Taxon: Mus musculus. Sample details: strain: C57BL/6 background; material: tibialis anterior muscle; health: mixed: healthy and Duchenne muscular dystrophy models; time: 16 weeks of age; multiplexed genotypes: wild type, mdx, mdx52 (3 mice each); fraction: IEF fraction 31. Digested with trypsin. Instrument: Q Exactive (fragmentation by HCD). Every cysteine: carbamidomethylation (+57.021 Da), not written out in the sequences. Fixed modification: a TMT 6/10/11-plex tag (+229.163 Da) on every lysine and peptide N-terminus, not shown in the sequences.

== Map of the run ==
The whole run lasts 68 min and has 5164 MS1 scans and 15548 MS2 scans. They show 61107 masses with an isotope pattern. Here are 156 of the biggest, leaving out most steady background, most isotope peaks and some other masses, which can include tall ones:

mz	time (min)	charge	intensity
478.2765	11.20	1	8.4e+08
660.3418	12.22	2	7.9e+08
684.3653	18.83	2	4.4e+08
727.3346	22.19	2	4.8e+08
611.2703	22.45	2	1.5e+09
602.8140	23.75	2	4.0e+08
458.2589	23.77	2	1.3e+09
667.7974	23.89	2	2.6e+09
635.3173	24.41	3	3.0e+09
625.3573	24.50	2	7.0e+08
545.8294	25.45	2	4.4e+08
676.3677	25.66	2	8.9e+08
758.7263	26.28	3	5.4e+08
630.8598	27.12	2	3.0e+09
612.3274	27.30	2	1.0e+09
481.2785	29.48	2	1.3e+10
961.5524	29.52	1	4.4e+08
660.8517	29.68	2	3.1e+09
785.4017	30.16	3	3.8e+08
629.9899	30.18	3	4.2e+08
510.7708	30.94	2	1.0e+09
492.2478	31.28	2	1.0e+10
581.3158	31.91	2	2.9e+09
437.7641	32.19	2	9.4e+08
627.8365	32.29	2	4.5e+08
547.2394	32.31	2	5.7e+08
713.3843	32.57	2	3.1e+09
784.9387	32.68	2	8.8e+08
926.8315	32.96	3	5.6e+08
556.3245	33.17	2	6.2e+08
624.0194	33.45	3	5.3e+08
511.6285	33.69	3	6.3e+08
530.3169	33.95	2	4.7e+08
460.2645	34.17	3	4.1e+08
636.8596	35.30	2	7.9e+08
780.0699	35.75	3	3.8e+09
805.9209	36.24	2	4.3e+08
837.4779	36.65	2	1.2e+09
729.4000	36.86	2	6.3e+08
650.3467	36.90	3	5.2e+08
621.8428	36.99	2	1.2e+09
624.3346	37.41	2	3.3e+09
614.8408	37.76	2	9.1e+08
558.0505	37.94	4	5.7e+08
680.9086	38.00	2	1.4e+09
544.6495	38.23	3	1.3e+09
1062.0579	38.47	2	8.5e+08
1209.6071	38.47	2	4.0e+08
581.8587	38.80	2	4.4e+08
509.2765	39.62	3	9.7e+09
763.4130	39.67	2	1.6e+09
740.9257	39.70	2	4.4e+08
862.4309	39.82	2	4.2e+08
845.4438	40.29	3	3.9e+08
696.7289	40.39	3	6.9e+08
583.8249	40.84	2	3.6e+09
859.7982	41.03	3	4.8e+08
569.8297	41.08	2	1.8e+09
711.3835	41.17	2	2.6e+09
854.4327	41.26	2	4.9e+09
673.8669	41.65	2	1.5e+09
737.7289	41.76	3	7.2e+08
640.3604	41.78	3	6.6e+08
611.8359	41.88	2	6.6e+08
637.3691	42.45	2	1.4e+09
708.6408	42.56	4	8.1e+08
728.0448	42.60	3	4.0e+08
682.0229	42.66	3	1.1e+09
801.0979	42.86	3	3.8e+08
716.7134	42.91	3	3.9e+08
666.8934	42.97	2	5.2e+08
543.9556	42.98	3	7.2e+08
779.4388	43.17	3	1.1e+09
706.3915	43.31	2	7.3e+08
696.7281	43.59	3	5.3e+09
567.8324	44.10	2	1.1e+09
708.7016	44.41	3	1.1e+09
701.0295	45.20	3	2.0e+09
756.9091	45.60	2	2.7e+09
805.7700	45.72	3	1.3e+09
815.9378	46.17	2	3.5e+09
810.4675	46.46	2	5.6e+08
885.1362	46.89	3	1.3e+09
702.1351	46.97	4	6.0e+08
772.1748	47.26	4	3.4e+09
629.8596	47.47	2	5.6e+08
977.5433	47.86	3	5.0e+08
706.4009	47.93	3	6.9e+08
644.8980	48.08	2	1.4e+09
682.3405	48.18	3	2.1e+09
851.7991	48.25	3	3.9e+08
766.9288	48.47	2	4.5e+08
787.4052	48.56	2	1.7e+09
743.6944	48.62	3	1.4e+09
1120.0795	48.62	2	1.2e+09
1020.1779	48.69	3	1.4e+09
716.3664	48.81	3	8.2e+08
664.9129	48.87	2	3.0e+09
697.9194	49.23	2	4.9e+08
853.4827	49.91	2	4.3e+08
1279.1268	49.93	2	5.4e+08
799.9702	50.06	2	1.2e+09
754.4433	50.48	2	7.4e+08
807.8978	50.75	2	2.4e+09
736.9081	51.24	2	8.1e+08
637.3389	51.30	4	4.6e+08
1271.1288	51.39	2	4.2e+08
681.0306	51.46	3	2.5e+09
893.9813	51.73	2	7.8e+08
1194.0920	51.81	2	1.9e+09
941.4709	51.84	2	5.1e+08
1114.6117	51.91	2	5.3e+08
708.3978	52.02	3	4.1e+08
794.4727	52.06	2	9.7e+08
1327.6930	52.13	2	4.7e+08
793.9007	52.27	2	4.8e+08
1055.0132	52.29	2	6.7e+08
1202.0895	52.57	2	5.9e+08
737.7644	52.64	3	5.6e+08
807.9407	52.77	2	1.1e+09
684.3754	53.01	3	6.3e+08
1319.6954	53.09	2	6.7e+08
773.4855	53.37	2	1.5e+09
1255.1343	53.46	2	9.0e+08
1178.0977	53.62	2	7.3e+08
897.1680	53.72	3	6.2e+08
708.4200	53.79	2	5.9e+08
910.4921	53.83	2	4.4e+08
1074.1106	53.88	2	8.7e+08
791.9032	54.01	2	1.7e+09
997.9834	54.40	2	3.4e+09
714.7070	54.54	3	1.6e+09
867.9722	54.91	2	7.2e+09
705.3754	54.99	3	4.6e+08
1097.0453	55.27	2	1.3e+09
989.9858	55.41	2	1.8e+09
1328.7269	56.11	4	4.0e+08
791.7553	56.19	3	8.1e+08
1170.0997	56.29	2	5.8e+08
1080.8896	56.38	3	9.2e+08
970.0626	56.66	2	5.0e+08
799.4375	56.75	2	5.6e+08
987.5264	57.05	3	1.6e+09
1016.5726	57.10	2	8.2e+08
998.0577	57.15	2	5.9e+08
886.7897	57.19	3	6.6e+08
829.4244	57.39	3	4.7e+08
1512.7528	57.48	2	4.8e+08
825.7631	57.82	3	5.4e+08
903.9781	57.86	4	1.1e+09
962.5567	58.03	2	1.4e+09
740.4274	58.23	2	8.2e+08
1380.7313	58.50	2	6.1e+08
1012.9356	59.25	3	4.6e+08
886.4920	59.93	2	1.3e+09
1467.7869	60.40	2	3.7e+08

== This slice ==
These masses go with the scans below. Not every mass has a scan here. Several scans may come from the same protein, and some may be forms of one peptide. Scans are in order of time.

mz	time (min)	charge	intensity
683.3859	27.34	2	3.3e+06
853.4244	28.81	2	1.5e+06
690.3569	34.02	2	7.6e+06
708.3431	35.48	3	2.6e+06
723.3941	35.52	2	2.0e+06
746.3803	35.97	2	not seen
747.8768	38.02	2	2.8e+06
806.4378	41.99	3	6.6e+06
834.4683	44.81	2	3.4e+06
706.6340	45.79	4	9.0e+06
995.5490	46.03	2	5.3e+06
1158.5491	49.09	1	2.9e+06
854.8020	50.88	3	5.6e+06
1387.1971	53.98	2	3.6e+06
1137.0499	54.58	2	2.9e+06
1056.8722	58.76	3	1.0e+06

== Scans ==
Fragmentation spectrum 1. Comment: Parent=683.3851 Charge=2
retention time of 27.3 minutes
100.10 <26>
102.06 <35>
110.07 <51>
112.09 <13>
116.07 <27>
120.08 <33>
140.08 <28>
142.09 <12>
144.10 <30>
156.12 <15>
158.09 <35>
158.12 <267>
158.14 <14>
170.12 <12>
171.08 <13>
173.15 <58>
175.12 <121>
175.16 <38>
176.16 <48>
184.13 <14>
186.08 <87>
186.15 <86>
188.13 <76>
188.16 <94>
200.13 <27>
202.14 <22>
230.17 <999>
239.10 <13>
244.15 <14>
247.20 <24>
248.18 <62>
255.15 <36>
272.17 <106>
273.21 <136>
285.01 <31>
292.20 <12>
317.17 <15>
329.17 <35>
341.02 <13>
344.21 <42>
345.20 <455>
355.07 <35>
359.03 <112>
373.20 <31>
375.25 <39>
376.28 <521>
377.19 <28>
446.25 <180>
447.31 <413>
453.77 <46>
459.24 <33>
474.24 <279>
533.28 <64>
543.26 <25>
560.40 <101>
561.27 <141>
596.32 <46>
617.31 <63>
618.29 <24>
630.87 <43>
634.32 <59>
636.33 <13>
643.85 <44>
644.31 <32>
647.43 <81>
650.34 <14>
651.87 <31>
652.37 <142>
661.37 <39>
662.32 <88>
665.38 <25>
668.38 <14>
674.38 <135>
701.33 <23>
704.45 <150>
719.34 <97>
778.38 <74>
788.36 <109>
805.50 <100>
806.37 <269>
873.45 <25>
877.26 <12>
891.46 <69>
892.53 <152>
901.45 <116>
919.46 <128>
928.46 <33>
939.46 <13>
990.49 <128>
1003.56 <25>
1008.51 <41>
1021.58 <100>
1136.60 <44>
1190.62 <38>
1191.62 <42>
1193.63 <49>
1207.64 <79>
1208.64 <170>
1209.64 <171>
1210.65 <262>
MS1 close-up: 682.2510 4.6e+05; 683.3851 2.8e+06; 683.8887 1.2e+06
Peak identities:
m/z 376.28: y1
m/z 447.31: y2
m/z 560.40: y3
m/z 647.43: y4
m/z 704.45: y5
m/z 805.50: y6
m/z 892.53: y7
m/z 1021.58: y8
m/z 345.20: b1
m/z 474.24: b2
m/z 561.27: b3
m/z 662.32: b4
m/z 719.34: b5
m/z 806.37: b6
m/z 919.46: b7
m/z 990.49: b8
m/z 344.21: y5-NH3²⁺
m/z 1003.56: y8-H2O
m/z 543.26: b3-H2O
m/z 644.31: b4-H2O
m/z 701.33: b5-H2O
m/z 788.36: b6-H2O
m/z 901.45: b7-H2O
m/z 446.25: a2
m/z 533.28: a3
m/z 634.32: a4
m/z 778.38: a6
m/z 891.46: a7
m/z 674.38: parent-H2O²⁺
m/z 102.06: immonium E
m/z 230.17: tag ion
Possible sequences:
1. DESTGSIAK: 0.99
Source protein: Fructose-bisphosphate aldolase A (Aldoa, P05064)

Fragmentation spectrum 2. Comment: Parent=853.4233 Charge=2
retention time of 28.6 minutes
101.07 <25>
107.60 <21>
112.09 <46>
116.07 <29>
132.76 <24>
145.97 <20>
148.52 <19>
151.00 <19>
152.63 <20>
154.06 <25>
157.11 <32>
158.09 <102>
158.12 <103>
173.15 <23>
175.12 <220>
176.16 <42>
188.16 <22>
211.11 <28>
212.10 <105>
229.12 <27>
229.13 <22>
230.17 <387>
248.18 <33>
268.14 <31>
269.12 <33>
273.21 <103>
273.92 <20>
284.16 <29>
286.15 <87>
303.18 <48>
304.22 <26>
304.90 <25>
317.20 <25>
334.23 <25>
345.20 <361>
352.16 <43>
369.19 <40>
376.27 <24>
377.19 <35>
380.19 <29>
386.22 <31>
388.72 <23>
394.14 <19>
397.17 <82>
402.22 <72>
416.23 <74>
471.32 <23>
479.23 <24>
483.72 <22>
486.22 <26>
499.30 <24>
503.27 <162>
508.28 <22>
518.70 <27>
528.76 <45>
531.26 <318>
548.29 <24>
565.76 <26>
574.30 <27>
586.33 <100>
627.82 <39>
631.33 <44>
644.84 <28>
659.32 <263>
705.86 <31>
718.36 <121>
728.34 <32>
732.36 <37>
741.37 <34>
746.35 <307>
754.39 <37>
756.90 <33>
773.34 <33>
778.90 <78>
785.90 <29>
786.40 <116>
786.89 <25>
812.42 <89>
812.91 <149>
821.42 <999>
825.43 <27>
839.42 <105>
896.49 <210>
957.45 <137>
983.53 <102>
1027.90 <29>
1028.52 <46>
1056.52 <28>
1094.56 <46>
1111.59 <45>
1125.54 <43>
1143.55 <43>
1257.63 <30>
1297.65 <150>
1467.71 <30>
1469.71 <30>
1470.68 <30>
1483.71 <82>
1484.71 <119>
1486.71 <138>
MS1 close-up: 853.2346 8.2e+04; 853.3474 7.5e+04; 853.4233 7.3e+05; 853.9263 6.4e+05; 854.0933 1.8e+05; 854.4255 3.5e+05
Peak identities:
m/z 175.12: y1
m/z 303.18: y2
m/z 345.20: b1
m/z 402.22: b2
m/z 531.26: b3
m/z 659.32: b4
m/z 746.35: b5
m/z 957.45: b7
m/z 1056.52: b8
m/z 1143.55: b9
m/z 157.11: y1-H2O
m/z 158.09: y1-NH3
m/z 286.15: y2-NH3
m/z 386.22: y3-CH4SO
m/z 499.30: y4-CH4SO
m/z 586.33: y5-CH4SO
m/z 896.49: y8-CH4SO
m/z 983.53: y9-CH4SO
m/z 1111.59: y10-CH4SO
m/z 1297.65: y12-CH4SO
m/z 728.34: b5-H2O
m/z 1125.54: b9-H2O
m/z 317.20: a1
m/z 503.27: a3
m/z 631.33: a4
m/z 718.36: a5
m/z 1028.52: a8
m/z 821.42: parent-CH4SO²⁺
m/z 101.07: immonium Q
m/z 112.09: immonium R-NH3
m/z 230.17: tag ion
Possible sequences:
1. DGEQSPNVSLM[Oxidation]QR: 0.99
Source protein: DDB1- and CUL4-associated factor 6 (Dcaf6, Q9DC22)

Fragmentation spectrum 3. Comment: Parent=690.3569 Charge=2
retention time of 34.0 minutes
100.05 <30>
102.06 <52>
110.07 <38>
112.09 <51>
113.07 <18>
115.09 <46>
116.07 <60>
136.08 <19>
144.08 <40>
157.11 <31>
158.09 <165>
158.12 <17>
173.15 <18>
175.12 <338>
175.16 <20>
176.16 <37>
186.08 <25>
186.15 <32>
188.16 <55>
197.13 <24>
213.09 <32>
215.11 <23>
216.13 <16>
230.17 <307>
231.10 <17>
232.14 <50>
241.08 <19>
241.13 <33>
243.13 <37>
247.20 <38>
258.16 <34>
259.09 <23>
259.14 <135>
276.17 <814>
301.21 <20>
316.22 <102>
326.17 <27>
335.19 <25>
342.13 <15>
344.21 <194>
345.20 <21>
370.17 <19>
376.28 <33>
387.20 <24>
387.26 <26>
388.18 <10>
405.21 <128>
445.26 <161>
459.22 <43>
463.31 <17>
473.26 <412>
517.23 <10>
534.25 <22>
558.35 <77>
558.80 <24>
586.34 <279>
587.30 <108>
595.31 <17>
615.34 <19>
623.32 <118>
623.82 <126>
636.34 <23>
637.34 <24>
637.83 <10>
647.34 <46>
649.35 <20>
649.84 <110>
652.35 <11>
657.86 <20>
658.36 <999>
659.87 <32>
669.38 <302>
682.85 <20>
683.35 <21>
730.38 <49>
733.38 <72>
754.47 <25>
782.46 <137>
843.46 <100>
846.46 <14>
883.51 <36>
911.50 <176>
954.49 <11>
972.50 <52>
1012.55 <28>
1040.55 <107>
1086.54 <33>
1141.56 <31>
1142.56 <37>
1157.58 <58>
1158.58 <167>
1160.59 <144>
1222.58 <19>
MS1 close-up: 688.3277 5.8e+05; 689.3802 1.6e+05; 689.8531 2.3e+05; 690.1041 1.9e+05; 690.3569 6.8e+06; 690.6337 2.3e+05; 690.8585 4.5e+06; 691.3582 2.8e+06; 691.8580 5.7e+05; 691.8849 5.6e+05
Peak identities:
m/z 175.12: y1
m/z 276.17: y2
m/z 405.21: y3
m/z 534.25: y4
m/z 647.34: y5
m/z 344.21: b1
m/z 473.26: b2
m/z 586.34: b3
m/z 733.38: b4
m/z 846.46: b5
m/z 157.11: y1-H2O
m/z 158.09: y1-NH3
m/z 258.16: y2-H2O
m/z 259.14: y2-NH3
m/z 387.20: y3-H2O
m/z 388.18: y3-NH3
m/z 517.23: y4-NH3
m/z 730.38: y6-CH4SO
m/z 843.46: y7-CH4SO
m/z 972.50: y8-CH4SO
m/z 669.38: b4-CH4SO
m/z 782.46: b5-CH4SO
m/z 911.50: b6-CH4SO
m/z 1040.55: b7-CH4SO
m/z 1086.54: b7-H2O
m/z 316.22: a1
m/z 445.26: a2
m/z 558.35: a3
m/z 658.36: parent-CH4SO²⁺
m/z 102.06: immonium E
m/z 112.09: immonium R-NH3
m/z 230.17: tag ion
Possible sequences:
1. NELM[Oxidation]LEETR: 0.99
Source protein: DDB1- and CUL4-associated factor 6 (Dcaf6, Q9DC22)

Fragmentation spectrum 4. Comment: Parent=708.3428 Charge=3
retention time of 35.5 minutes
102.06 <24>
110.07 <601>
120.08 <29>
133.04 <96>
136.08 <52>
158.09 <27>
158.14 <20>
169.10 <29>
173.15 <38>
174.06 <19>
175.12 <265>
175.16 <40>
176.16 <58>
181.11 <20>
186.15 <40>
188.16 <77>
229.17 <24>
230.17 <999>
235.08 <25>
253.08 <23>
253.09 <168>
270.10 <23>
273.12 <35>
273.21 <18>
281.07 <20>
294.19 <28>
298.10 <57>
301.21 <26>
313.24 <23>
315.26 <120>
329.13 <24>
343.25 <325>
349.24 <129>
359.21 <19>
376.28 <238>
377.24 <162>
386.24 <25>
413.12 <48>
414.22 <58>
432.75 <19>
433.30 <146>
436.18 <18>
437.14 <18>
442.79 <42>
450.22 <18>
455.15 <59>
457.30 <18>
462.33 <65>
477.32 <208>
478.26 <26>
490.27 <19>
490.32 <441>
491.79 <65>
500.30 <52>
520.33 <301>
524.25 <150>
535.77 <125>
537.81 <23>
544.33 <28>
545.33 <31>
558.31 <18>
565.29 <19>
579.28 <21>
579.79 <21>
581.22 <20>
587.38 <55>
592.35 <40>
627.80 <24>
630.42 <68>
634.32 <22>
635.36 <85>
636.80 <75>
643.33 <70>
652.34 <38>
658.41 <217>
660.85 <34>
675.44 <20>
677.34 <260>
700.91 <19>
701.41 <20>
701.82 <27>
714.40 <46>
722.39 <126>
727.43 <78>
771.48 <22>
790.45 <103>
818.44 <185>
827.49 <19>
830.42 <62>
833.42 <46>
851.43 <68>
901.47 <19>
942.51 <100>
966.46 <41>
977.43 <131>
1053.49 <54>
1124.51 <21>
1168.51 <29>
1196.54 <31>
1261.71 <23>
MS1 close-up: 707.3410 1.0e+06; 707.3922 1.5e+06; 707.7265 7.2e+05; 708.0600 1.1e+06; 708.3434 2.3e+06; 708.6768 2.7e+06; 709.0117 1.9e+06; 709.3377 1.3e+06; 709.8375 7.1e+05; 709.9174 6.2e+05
Peak identities:
m/z 376.28: y1
m/z 433.30: y2
m/z 520.33: y3
m/z 635.36: y4
m/z 722.39: y5
m/z 851.43: y6
m/z 966.46: y7
m/z 1053.49: y8
m/z 1168.51: y9
m/z 343.25: b1
m/z 490.32: b2
m/z 587.38: b3
m/z 658.41: b4
m/z 818.44: b5
m/z 478.26: b6²⁺
m/z 535.77: b7²⁺
m/z 579.28: b8²⁺
m/z 636.80: b9²⁺
m/z 833.42: y6-H2O
m/z 627.80: b9-H2O²⁺
m/z 315.26: a1
m/z 462.33: a2
m/z 630.42: a4
m/z 790.45: a5
m/z 169.10: int. PA
m/z 253.09: int. HD
m/z 270.10: int. CH-CO
m/z 298.10: int. CH
m/z 329.13: int. PAC
m/z 413.12: int. CHD
m/z 455.15: int. HDSD
m/z 581.22: int. PACHD
m/z 102.06: immonium E
m/z 110.07: immonium H
m/z 120.08: immonium F
m/z 133.04: immonium C(cam)
m/z 230.17: tag ion
m/z 579.79: b8²⁺+i
Possible sequences:
1. LFPACHDSDESDSGK: 0.99
Source protein: DNA (cytosine-5)-methyltransferase 3A (Dnmt3a, O88508)

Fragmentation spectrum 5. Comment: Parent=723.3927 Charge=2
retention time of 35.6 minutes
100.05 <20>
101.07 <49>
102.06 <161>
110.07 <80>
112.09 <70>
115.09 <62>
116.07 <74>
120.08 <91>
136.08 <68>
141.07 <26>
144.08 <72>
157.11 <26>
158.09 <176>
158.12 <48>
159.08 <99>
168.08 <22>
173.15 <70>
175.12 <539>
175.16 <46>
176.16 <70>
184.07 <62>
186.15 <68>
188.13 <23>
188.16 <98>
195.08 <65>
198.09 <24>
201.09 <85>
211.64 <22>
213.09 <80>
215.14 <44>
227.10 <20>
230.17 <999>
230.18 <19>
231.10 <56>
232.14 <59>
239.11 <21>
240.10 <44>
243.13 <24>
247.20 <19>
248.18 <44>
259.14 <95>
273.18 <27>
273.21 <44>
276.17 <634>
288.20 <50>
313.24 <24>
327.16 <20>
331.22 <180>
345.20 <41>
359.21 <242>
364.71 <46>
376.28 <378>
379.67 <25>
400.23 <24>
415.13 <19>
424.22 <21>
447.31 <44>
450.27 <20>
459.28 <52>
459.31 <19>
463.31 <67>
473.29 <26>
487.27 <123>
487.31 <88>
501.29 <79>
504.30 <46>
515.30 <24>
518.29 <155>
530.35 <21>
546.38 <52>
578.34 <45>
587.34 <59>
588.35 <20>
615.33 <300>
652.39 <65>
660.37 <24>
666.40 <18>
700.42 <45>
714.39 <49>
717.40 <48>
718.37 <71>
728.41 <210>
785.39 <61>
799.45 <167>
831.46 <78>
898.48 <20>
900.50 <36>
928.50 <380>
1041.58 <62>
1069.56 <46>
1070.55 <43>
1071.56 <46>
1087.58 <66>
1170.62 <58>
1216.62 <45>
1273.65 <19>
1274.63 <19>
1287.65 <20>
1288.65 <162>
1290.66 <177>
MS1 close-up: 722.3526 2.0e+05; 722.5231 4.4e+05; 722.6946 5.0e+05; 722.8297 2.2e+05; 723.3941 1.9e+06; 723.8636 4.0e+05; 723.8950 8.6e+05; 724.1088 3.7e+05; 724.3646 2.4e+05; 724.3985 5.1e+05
Peak identities:
m/z 175.12: y1
m/z 276.17: y2
m/z 518.29: y4
m/z 718.37: y6
m/z 831.46: y7
m/z 1087.58: y9
m/z 359.21: b1
m/z 487.27: b2
m/z 615.33: b3
m/z 728.41: b4
m/z 799.45: b5
m/z 928.50: b6
m/z 1041.58: b7
m/z 1170.62: b8
m/z 157.11: y1-H2O
m/z 158.09: y1-NH3
m/z 259.14: y2-NH3
m/z 1069.56: y9-H2O
m/z 1070.55: y9-NH3
m/z 331.22: a1
m/z 459.28: a2
m/z 587.34: a3
m/z 700.42: a4
m/z 900.50: a6
m/z 714.39: parent-H2O²⁺
m/z 201.09: int. AE
m/z 213.09: int. ET-H2O
m/z 215.14: int. EI-CO
m/z 231.10: int. ET
m/z 243.13: int. EI
m/z 101.07: immonium Q
m/z 102.06: immonium E
m/z 112.09: immonium R-NH3
m/z 230.17: tag ion
m/z 1071.56: y9-NH3+i
Possible sequences:
1. EQQLAEIETR: 0.99
Source protein: BOS complex subunit NOMO1 (Nomo1, Q6GQT9)

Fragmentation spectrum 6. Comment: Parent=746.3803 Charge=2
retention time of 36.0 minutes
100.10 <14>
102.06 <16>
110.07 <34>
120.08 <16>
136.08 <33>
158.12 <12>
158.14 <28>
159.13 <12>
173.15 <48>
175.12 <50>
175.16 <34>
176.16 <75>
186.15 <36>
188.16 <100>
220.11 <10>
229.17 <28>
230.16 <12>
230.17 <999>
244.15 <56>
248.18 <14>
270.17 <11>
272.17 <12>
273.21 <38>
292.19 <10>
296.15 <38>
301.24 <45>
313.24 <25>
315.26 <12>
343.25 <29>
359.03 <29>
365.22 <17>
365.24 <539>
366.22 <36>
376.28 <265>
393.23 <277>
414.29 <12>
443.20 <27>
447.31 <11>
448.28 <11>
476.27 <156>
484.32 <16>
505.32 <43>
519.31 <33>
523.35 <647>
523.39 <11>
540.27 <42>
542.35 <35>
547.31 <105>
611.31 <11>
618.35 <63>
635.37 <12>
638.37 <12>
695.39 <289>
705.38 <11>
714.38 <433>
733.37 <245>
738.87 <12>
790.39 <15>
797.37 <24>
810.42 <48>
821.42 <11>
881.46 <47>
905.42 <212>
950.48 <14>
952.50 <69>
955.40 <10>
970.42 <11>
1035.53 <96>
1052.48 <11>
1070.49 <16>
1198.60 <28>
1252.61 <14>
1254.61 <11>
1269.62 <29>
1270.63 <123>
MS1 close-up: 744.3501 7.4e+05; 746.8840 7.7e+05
Peak identities:
m/z 376.28: y1
m/z 523.35: y2
m/z 638.37: y3
m/z 695.39: y4
m/z 810.42: y5
m/z 881.46: y6
m/z 952.50: y7
m/z 393.23: b1
m/z 540.27: b2
m/z 611.31: b3
m/z 797.37: b5
m/z 1035.53: y8-CH4SO
m/z 476.27: b2-CH4SO
m/z 547.31: b3-CH4SO
m/z 618.35: b4-CH4SO
m/z 733.37: b5-CH4SO
m/z 790.39: b6-CH4SO
m/z 905.42: b7-CH4SO
m/z 1052.48: b8-CH4SO
m/z 365.24: a1
m/z 714.38: parent-CH4SO²⁺
m/z 120.08: immonium F
m/z 136.08: immonium Y
m/z 230.17: tag ion
Possible sequences:
1. YM[Oxidation]AADGDFK: 0.99
Source protein: Galectin-1 (Lgals1, P16045)

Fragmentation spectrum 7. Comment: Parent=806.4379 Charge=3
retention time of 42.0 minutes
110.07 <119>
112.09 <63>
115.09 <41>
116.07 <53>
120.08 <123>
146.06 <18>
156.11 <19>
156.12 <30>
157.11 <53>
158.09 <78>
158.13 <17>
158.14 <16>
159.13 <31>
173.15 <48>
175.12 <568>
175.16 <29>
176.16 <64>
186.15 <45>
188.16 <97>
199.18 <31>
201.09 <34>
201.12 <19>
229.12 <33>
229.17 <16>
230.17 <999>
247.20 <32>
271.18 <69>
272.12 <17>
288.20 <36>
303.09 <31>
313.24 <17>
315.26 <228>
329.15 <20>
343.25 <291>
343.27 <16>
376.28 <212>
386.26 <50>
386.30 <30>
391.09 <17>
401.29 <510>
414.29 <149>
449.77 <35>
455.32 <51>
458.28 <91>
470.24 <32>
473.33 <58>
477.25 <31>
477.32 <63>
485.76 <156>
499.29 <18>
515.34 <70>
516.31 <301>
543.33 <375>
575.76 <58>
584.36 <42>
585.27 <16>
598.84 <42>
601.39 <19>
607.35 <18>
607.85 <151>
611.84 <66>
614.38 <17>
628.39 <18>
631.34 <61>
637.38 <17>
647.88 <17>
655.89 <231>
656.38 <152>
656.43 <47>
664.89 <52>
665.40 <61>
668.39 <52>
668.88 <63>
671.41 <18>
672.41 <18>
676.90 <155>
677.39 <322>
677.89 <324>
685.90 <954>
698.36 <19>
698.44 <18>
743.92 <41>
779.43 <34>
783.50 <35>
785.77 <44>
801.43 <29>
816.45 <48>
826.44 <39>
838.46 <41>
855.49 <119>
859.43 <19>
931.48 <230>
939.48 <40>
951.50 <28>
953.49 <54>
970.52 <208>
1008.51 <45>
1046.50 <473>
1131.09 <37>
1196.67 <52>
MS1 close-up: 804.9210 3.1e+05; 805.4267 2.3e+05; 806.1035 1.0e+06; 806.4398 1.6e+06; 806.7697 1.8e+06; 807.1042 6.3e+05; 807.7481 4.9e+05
Peak identities:
m/z 175.12: y1
m/z 288.20: y2
m/z 401.29: y3
m/z 516.31: y4
m/z 631.34: y5
m/z 637.38: y8²⁺
m/z 685.90: y9²⁺
m/z 343.25: b1
m/z 414.29: b2
m/z 543.33: b3
m/z 816.45: b5
m/z 931.48: b6
m/z 1046.50: b7
m/z 1008.51: b13²⁺
m/z 157.11: y1-H2O
m/z 158.09: y1-NH3
m/z 271.18: y2-NH3
m/z 499.29: y4-NH3
m/z 676.90: y9-H2O²⁺
m/z 677.39: y9-NH3²⁺
m/z 315.26: a1
m/z 386.30: a2
m/z 515.34: a3
m/z 201.09: int. AE
m/z 201.12: int. DI-CO
m/z 229.12: int. DI
m/z 391.09: int. CDD
m/z 455.32: int. PK
m/z 584.36: int. PKE
m/z 855.49: int. PKERD
m/z 970.52: int. PKERDD
m/z 112.09: immonium R-NH3
m/z 230.17: tag ion
m/z 677.89: y9-NH3²⁺+i
Possible sequences:
1. IAELCDDPKERDDILR selected as M+1: 0.99
Source protein: Vinculin (Vcl, Q64727)

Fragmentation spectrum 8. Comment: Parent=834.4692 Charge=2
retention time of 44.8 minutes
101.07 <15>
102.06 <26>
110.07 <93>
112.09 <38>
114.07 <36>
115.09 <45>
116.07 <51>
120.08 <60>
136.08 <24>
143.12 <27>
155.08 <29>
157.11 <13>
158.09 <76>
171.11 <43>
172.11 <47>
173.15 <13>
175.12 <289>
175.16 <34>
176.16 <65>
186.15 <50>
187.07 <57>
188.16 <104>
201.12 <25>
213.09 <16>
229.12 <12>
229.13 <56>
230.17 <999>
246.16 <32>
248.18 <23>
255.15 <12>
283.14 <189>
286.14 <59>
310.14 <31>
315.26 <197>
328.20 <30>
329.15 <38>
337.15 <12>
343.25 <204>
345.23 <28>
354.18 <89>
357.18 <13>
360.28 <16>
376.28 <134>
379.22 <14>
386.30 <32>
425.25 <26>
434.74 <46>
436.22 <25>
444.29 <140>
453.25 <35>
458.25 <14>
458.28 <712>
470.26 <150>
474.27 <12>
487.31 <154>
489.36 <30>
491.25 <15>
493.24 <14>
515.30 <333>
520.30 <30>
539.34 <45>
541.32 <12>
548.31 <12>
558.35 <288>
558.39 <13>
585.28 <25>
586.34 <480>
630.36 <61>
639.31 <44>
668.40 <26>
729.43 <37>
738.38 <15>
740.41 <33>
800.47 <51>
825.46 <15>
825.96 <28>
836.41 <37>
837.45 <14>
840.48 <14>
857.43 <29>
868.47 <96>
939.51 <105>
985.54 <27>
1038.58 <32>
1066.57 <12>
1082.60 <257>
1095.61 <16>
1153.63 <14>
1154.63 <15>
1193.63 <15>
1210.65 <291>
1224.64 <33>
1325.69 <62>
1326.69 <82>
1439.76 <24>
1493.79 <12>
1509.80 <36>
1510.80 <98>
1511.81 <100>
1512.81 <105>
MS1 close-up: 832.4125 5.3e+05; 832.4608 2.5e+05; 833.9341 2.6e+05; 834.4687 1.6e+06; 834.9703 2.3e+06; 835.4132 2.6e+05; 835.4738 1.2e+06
Peak identities:
m/z 175.12: y1
m/z 246.16: y2
m/z 345.23: y3
m/z 444.29: y4
m/z 630.36: y6
m/z 729.43: y7
m/z 800.47: y8
m/z 985.54: y10
m/z 1082.60: y11
m/z 1153.63: y12
m/z 1210.65: y13
m/z 1325.69: y14
m/z 343.25: b1
m/z 458.28: b2
m/z 515.30: b3
m/z 586.34: b4
m/z 740.41: b6
m/z 868.47: b7
m/z 939.51: b8
m/z 1038.58: b9
m/z 1095.61: b10
m/z 1224.64: b11
m/z 157.11: y1-H2O
m/z 158.09: y1-NH3
m/z 229.13: y2-NH3
m/z 328.20: y3-NH3
m/z 1193.63: y13-NH3
m/z 315.26: a1
m/z 487.31: a3
m/z 558.35: a4
m/z 840.48: a7
m/z 825.46: parent-H2O²⁺
m/z 825.96: parent-NH3²⁺
m/z 143.12: int. AV-CO
m/z 155.08: int. PG
m/z 171.11: int. AV
m/z 187.07: int. GE
m/z 201.12: int. EV-CO
m/z 229.12: int. EV
m/z 283.14: int. PGQ
m/z 286.14: int. VGE
m/z 354.18: int. APGQ
m/z 357.18: int. AVGE
m/z 453.25: int. PGQAV
m/z 101.07: immonium Q
m/z 102.06: immonium E
m/z 112.09: immonium R-NH3
m/z 230.17: tag ion
m/z 1154.63: y12+i
m/z 1326.69: y14+i
Possible sequences:
1. LDGAPGQAVGEVVAR: 0.99
Source protein: Signal-induced proliferation-associated protein 1 (Sipa1, P46062)

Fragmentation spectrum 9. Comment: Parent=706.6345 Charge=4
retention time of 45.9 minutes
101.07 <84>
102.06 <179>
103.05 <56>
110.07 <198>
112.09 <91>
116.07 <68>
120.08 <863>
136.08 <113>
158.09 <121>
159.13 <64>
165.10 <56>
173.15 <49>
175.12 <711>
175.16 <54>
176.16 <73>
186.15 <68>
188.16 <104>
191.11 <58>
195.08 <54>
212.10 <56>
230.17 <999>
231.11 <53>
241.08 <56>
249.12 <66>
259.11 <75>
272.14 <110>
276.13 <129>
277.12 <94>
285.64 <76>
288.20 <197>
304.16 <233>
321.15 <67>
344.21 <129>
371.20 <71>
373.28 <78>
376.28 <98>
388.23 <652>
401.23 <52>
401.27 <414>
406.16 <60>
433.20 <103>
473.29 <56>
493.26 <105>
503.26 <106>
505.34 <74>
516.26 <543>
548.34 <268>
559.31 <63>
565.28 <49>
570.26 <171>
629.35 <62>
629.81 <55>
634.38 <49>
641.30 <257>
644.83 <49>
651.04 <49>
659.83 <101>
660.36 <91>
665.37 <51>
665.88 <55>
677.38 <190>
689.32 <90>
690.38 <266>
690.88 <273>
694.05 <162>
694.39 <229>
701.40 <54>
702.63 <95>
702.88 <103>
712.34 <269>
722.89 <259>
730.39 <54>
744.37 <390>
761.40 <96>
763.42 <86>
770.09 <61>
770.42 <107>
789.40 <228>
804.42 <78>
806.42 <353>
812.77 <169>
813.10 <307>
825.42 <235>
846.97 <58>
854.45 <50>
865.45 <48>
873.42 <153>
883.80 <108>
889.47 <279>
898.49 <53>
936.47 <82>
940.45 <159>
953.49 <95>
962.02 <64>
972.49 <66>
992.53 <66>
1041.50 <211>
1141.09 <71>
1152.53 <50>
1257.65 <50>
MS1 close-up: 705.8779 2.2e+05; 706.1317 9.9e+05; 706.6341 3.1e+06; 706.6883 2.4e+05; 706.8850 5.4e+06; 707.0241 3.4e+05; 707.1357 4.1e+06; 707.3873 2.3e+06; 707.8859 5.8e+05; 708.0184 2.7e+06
Peak identities:
m/z 175.12: y1
m/z 388.23: y3
m/z 503.26: y4
m/z 689.32: y6
m/z 559.31: y8²⁺
m/z 690.38: y10²⁺
m/z 651.04: y13³⁺
m/z 694.05: y14³⁺
m/z 770.09: y16³⁺
m/z 344.21: b1
m/z 401.23: b2
m/z 516.26: b3
m/z 629.35: b4
m/z 744.37: b5
m/z 873.42: b6
m/z 972.49: b7
m/z 665.37: b8²⁺
m/z 722.89: b9²⁺
m/z 804.42: b10²⁺
m/z 889.47: b12²⁺
m/z 812.77: b16³⁺
m/z 158.09: y1-NH3
m/z 272.14: y2-NH3
m/z 371.20: y3-NH3
m/z 102.06: immonium E
m/z 112.09: immonium R-NH3
m/z 136.08: immonium Y
m/z 230.17: tag ion
m/z 665.88: b8²⁺+i
m/z 690.88: y10²⁺+i
m/z 694.39: y14³⁺+i
m/z 770.42: y16³⁺+i
m/z 813.10: b16³⁺+i
Possible sequences:
1. NGDLDEVKDYVAKGEDVNR: 0.99
Source protein: Myotrophin (Mtpn, P62774)

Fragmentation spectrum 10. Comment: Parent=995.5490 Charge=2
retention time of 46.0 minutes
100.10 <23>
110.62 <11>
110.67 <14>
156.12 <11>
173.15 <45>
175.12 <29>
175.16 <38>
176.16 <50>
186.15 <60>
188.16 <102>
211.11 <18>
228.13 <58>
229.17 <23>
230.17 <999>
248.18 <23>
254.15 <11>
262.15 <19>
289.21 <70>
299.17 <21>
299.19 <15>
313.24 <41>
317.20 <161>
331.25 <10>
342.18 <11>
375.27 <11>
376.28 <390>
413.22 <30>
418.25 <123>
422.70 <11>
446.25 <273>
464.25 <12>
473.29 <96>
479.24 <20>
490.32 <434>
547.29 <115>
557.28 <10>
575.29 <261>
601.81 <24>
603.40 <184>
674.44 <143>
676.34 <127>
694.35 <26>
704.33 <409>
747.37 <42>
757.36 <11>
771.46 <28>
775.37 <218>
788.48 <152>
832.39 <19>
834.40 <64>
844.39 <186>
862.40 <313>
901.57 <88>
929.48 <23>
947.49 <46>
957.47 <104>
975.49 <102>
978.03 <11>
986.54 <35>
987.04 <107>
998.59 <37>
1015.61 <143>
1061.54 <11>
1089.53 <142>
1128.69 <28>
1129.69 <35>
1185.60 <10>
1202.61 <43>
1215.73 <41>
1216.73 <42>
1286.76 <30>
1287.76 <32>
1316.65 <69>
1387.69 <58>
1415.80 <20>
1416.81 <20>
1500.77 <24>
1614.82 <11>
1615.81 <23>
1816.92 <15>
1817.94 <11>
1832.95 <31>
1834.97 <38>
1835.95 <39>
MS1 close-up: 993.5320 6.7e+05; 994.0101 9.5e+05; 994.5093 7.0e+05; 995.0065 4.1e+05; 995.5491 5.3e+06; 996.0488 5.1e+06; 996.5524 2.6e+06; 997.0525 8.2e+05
Peak identities:
m/z 376.28: y1
m/z 490.32: y2
m/z 603.40: y3
m/z 674.44: y4
m/z 788.48: y5
m/z 901.57: y6
m/z 1015.61: y7
m/z 1128.69: y8
m/z 1215.73: y9
m/z 1286.76: y10
m/z 1415.80: y11
m/z 317.20: b1
m/z 446.25: b2
m/z 575.29: b3
m/z 704.33: b4
m/z 775.37: b5
m/z 862.40: b6
m/z 975.49: b7
m/z 1089.53: b8
m/z 1202.61: b9
m/z 1316.65: b10
m/z 1387.69: b11
m/z 1500.77: b12
m/z 1614.82: b13
m/z 473.29: y2-NH3
m/z 771.46: y5-NH3
m/z 998.59: y7-NH3
m/z 557.28: b3-H2O
m/z 757.36: b5-H2O
m/z 844.39: b6-H2O
m/z 957.47: b7-H2O
m/z 289.21: a1
m/z 418.25: a2
m/z 547.29: a3
m/z 676.34: a4
m/z 747.37: a5
m/z 834.40: a6
m/z 947.49: a7
m/z 1061.54: a8
m/z 986.54: parent-H2O²⁺
m/z 987.04: parent-NH3²⁺
m/z 228.13: int. IN
m/z 299.17: int. LNA
m/z 342.18: int. NLN
m/z 413.22: int. NLNA
m/z 230.17: tag ion
m/z 1129.69: y8+i
m/z 1216.73: y9+i
m/z 1287.76: y10+i
m/z 1416.81: y11+i
Possible sequences:
1. SEEEASINLNAINK: 0.99
Source protein: Fructose-bisphosphate aldolase A (Aldoa, P05064)

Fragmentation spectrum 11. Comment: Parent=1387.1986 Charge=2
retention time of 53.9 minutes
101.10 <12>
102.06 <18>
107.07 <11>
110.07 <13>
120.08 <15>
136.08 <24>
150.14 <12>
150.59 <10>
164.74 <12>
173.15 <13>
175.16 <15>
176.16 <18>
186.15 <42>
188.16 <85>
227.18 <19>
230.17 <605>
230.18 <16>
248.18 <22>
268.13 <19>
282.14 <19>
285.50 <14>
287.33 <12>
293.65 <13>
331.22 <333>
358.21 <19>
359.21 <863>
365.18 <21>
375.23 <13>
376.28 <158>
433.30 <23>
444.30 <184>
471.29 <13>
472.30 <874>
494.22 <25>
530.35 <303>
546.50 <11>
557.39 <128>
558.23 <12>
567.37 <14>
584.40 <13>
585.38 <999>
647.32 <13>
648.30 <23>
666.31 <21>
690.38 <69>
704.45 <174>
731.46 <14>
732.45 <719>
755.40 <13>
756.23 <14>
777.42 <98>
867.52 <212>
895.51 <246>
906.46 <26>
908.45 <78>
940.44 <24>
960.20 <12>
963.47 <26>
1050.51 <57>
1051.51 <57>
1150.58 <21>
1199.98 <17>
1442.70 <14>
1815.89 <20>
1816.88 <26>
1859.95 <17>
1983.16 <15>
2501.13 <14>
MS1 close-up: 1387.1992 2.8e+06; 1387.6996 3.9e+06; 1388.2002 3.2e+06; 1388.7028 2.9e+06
Peak identities:
m/z 376.28: y1
m/z 433.30: y2
m/z 530.35: y3
m/z 690.38: y4
m/z 777.42: y5
m/z 906.46: y6
m/z 963.47: y7
m/z 1050.51: y8
m/z 359.21: b1
m/z 472.30: b2
m/z 585.38: b3
m/z 732.45: b4
m/z 895.51: b5
m/z 567.37: b3-H2O
m/z 331.22: a1
m/z 444.30: a2
m/z 557.39: a3
m/z 704.45: a4
m/z 867.52: a5
m/z 227.18: int. LL
m/z 282.14: int. PPS
m/z 558.23: int. PPSM[Oxidation]E
m/z 102.06: immonium E
m/z 120.08: immonium F
m/z 136.08: immonium Y
m/z 230.17: tag ion
m/z 1051.51: y8+i
Possible sequences:
1. ELLFYPPSM[Oxidation]EATVSGESCPGK: 0.99
Source protein: BOS complex subunit NOMO1 (Nomo1, Q6GQT9)

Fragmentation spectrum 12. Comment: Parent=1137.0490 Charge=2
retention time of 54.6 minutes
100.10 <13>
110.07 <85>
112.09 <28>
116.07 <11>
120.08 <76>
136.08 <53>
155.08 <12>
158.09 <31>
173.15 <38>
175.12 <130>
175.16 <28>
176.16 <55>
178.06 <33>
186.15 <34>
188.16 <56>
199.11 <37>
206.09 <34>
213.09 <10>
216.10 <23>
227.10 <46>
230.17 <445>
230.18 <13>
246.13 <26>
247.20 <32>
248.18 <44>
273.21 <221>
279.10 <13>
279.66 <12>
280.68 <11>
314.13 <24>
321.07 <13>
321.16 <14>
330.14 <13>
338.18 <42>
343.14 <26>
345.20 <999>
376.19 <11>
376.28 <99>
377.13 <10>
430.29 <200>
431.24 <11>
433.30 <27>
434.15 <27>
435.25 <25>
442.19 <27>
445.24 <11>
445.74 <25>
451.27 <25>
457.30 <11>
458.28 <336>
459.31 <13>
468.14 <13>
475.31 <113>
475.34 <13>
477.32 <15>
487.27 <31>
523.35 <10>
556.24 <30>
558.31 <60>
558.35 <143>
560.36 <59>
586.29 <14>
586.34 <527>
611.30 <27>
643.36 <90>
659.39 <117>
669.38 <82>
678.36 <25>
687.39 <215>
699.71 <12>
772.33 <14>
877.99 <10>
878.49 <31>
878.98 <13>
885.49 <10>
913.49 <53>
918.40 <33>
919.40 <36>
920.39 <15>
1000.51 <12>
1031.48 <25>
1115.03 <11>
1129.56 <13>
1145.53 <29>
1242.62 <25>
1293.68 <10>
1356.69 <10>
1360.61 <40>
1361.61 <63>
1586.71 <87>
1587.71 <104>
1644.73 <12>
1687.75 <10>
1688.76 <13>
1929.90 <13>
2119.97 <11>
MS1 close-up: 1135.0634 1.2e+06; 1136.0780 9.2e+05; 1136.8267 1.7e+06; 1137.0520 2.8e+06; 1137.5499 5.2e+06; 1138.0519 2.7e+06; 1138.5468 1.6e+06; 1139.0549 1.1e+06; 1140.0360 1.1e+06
Peak identities:
m/z 175.12: y1
m/z 338.18: y2
m/z 451.27: y3
m/z 611.30: y4
m/z 918.40: y6
m/z 1031.48: y7
m/z 1145.53: y8
m/z 1360.61: y10
m/z 1586.71: y12
m/z 1687.75: y13
m/z 345.20: b1
m/z 458.28: b2
m/z 586.34: b3
m/z 687.39: b4
m/z 913.49: b6
m/z 1000.51: b7
m/z 1242.62: b9
m/z 158.09: y1-NH3
m/z 321.16: y2-NH3
m/z 669.38: b4-H2O
m/z 430.29: a2
m/z 558.35: a3
m/z 659.39: a4
m/z 885.49: a6
m/z 199.11: int. TP
m/z 216.10: int. SQ
m/z 227.10: int. PE
m/z 314.13: int. PES
m/z 321.07: int. CC
m/z 330.14: int. SQN
m/z 434.15: int. CCL
m/z 442.19: int. PESQ
m/z 468.14: int. FCC
m/z 556.24: int. PESQN
m/z 112.09: immonium R-NH3
m/z 120.08: immonium F
m/z 136.08: immonium Y
m/z 230.17: tag ion
m/z 919.40: y6+i
m/z 1361.61: y10+i
m/z 1587.71: y12+i
m/z 1688.76: y13+i
Possible sequences:
1. DLQTPESQNLFCCLYR: 0.99
Source protein: Protein VAC14 homolog (Vac14, Q80WQ2)

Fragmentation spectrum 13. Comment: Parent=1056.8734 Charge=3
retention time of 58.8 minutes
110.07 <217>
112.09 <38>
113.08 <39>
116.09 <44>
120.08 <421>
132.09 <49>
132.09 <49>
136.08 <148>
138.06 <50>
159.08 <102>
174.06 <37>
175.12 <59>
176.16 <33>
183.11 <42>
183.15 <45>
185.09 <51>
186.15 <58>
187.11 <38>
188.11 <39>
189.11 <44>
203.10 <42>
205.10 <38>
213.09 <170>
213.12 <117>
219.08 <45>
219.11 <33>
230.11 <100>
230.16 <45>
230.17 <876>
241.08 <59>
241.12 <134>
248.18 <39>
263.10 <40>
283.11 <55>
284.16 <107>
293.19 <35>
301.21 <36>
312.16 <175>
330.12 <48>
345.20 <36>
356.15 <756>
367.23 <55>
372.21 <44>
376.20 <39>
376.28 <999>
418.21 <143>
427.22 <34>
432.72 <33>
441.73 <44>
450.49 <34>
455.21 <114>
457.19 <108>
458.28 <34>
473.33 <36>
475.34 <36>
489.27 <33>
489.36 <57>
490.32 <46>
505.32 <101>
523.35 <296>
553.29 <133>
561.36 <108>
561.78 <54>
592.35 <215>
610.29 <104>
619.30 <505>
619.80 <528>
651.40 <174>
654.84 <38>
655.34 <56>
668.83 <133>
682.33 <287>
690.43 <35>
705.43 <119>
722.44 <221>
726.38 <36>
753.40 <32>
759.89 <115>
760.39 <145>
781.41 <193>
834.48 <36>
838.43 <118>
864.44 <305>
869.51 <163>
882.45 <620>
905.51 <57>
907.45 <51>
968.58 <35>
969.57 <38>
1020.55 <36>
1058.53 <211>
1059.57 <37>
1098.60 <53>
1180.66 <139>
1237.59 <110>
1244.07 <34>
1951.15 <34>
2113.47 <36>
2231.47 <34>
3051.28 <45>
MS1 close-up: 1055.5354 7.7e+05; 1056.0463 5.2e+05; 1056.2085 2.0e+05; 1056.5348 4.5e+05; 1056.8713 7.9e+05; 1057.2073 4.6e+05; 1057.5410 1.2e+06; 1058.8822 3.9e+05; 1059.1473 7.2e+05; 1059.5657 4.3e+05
Peak identities:
m/z 376.28: y1
m/z 523.35: y2
m/z 651.40: y3
m/z 722.44: y4
m/z 869.51: y5
m/z 968.58: y6
m/z 1180.66: y8
m/z 367.23: b1
m/z 553.29: b3
m/z 682.33: b4
m/z 781.41: b5
m/z 882.45: b6
m/z 441.73: b6²⁺
m/z 561.78: b8²⁺
m/z 1237.59: b9
m/z 619.30: b9²⁺
m/z 668.83: b10²⁺
m/z 864.44: b6-H2O
m/z 432.72: b6-H2O²⁺
m/z 610.29: b9-H2O²⁺
m/z 759.89: b12-H2O²⁺
m/z 159.08: int. SA
m/z 185.09: int. PD-CO
m/z 213.09: int. PD
m/z 213.12: int. PE[Methyl]-CO
m/z 219.08: int. AM[Oxidation]
m/z 219.11: int. FA
m/z 230.11: int. SAA
m/z 241.12: int. PE[Methyl]
m/z 312.16: int. PDV
m/z 356.15: int. PE[Methyl]D
m/z 427.22: int. EVTP
m/z 455.21: int. PE[Methyl]DV
m/z 457.19: int. TPE[Methyl]D
m/z 110.07: immonium H
m/z 120.08: immonium F
m/z 136.08: immonium Y
m/z 230.17: tag ion
m/z 619.80: b9²⁺+i
m/z 760.39: b12-H2O²⁺+i
m/z 969.57: y6+i
Possible sequences:
1. HGEEVTPE[Methyl]DVLSAAM[Oxidation]YPDVFAQFK: 0.85
2. another sequence or form: 0.15
Source protein: Pyruvate carboxylase, mitochondrial (Pc, Q05920)

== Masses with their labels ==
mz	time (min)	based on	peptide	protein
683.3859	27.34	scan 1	DESTGSIAK	Aldoa
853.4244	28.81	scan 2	DGEQSPNVSLM[Oxidation]QR	Dcaf6
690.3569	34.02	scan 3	NELM[Oxidation]LEETR	Dcaf6
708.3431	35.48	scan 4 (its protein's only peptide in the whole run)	LFPACHDSDESDSGK	Dnmt3a (rests on one peptide)
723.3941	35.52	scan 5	EQQLAEIETR	Nomo1
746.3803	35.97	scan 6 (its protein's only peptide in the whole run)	YM[Oxidation]AADGDFK	Lgals1 (rests on one peptide)
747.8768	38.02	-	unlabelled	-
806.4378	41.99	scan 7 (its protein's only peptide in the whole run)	IAELCDDPKERDDILR selected as M+1	Vcl (rests on one peptide)
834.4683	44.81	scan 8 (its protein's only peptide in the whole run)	LDGAPGQAVGEVVAR	Sipa1 (rests on one peptide)
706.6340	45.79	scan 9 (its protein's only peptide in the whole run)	NGDLDEVKDYVAKGEDVNR	Mtpn (rests on one peptide)
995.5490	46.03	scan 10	SEEEASINLNAINK	Aldoa
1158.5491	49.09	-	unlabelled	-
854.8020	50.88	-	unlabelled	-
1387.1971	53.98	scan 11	ELLFYPPSM[Oxidation]EATVSGESCPGK	Nomo1
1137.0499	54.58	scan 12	DLQTPESQNLFCCLYR	Vac14
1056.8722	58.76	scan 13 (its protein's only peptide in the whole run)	HGEEVTPE[Methyl]DVLSAAM[Oxidation]YPDVFAQFK	Pc (rests on one peptide)

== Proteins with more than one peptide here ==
- Scans 1 and 10: 2 peptides of Fructose-bisphosphate aldolase A (Aldoa, P05064). These scans cover residues 34-42 and 276-289 of its 364 residues.
- Scans 2 and 3: 2 peptides of DDB1- and CUL4-associated factor 6 (Dcaf6, Q9DC22). These scans cover residues 332-344 and 825-833 of its 876 residues.
- Scans 5 and 11: 2 peptides of BOS complex subunit NOMO1 (Nomo1, Q6GQT9). These scans cover residues 700-709 and 763-783 of its 1214 residues.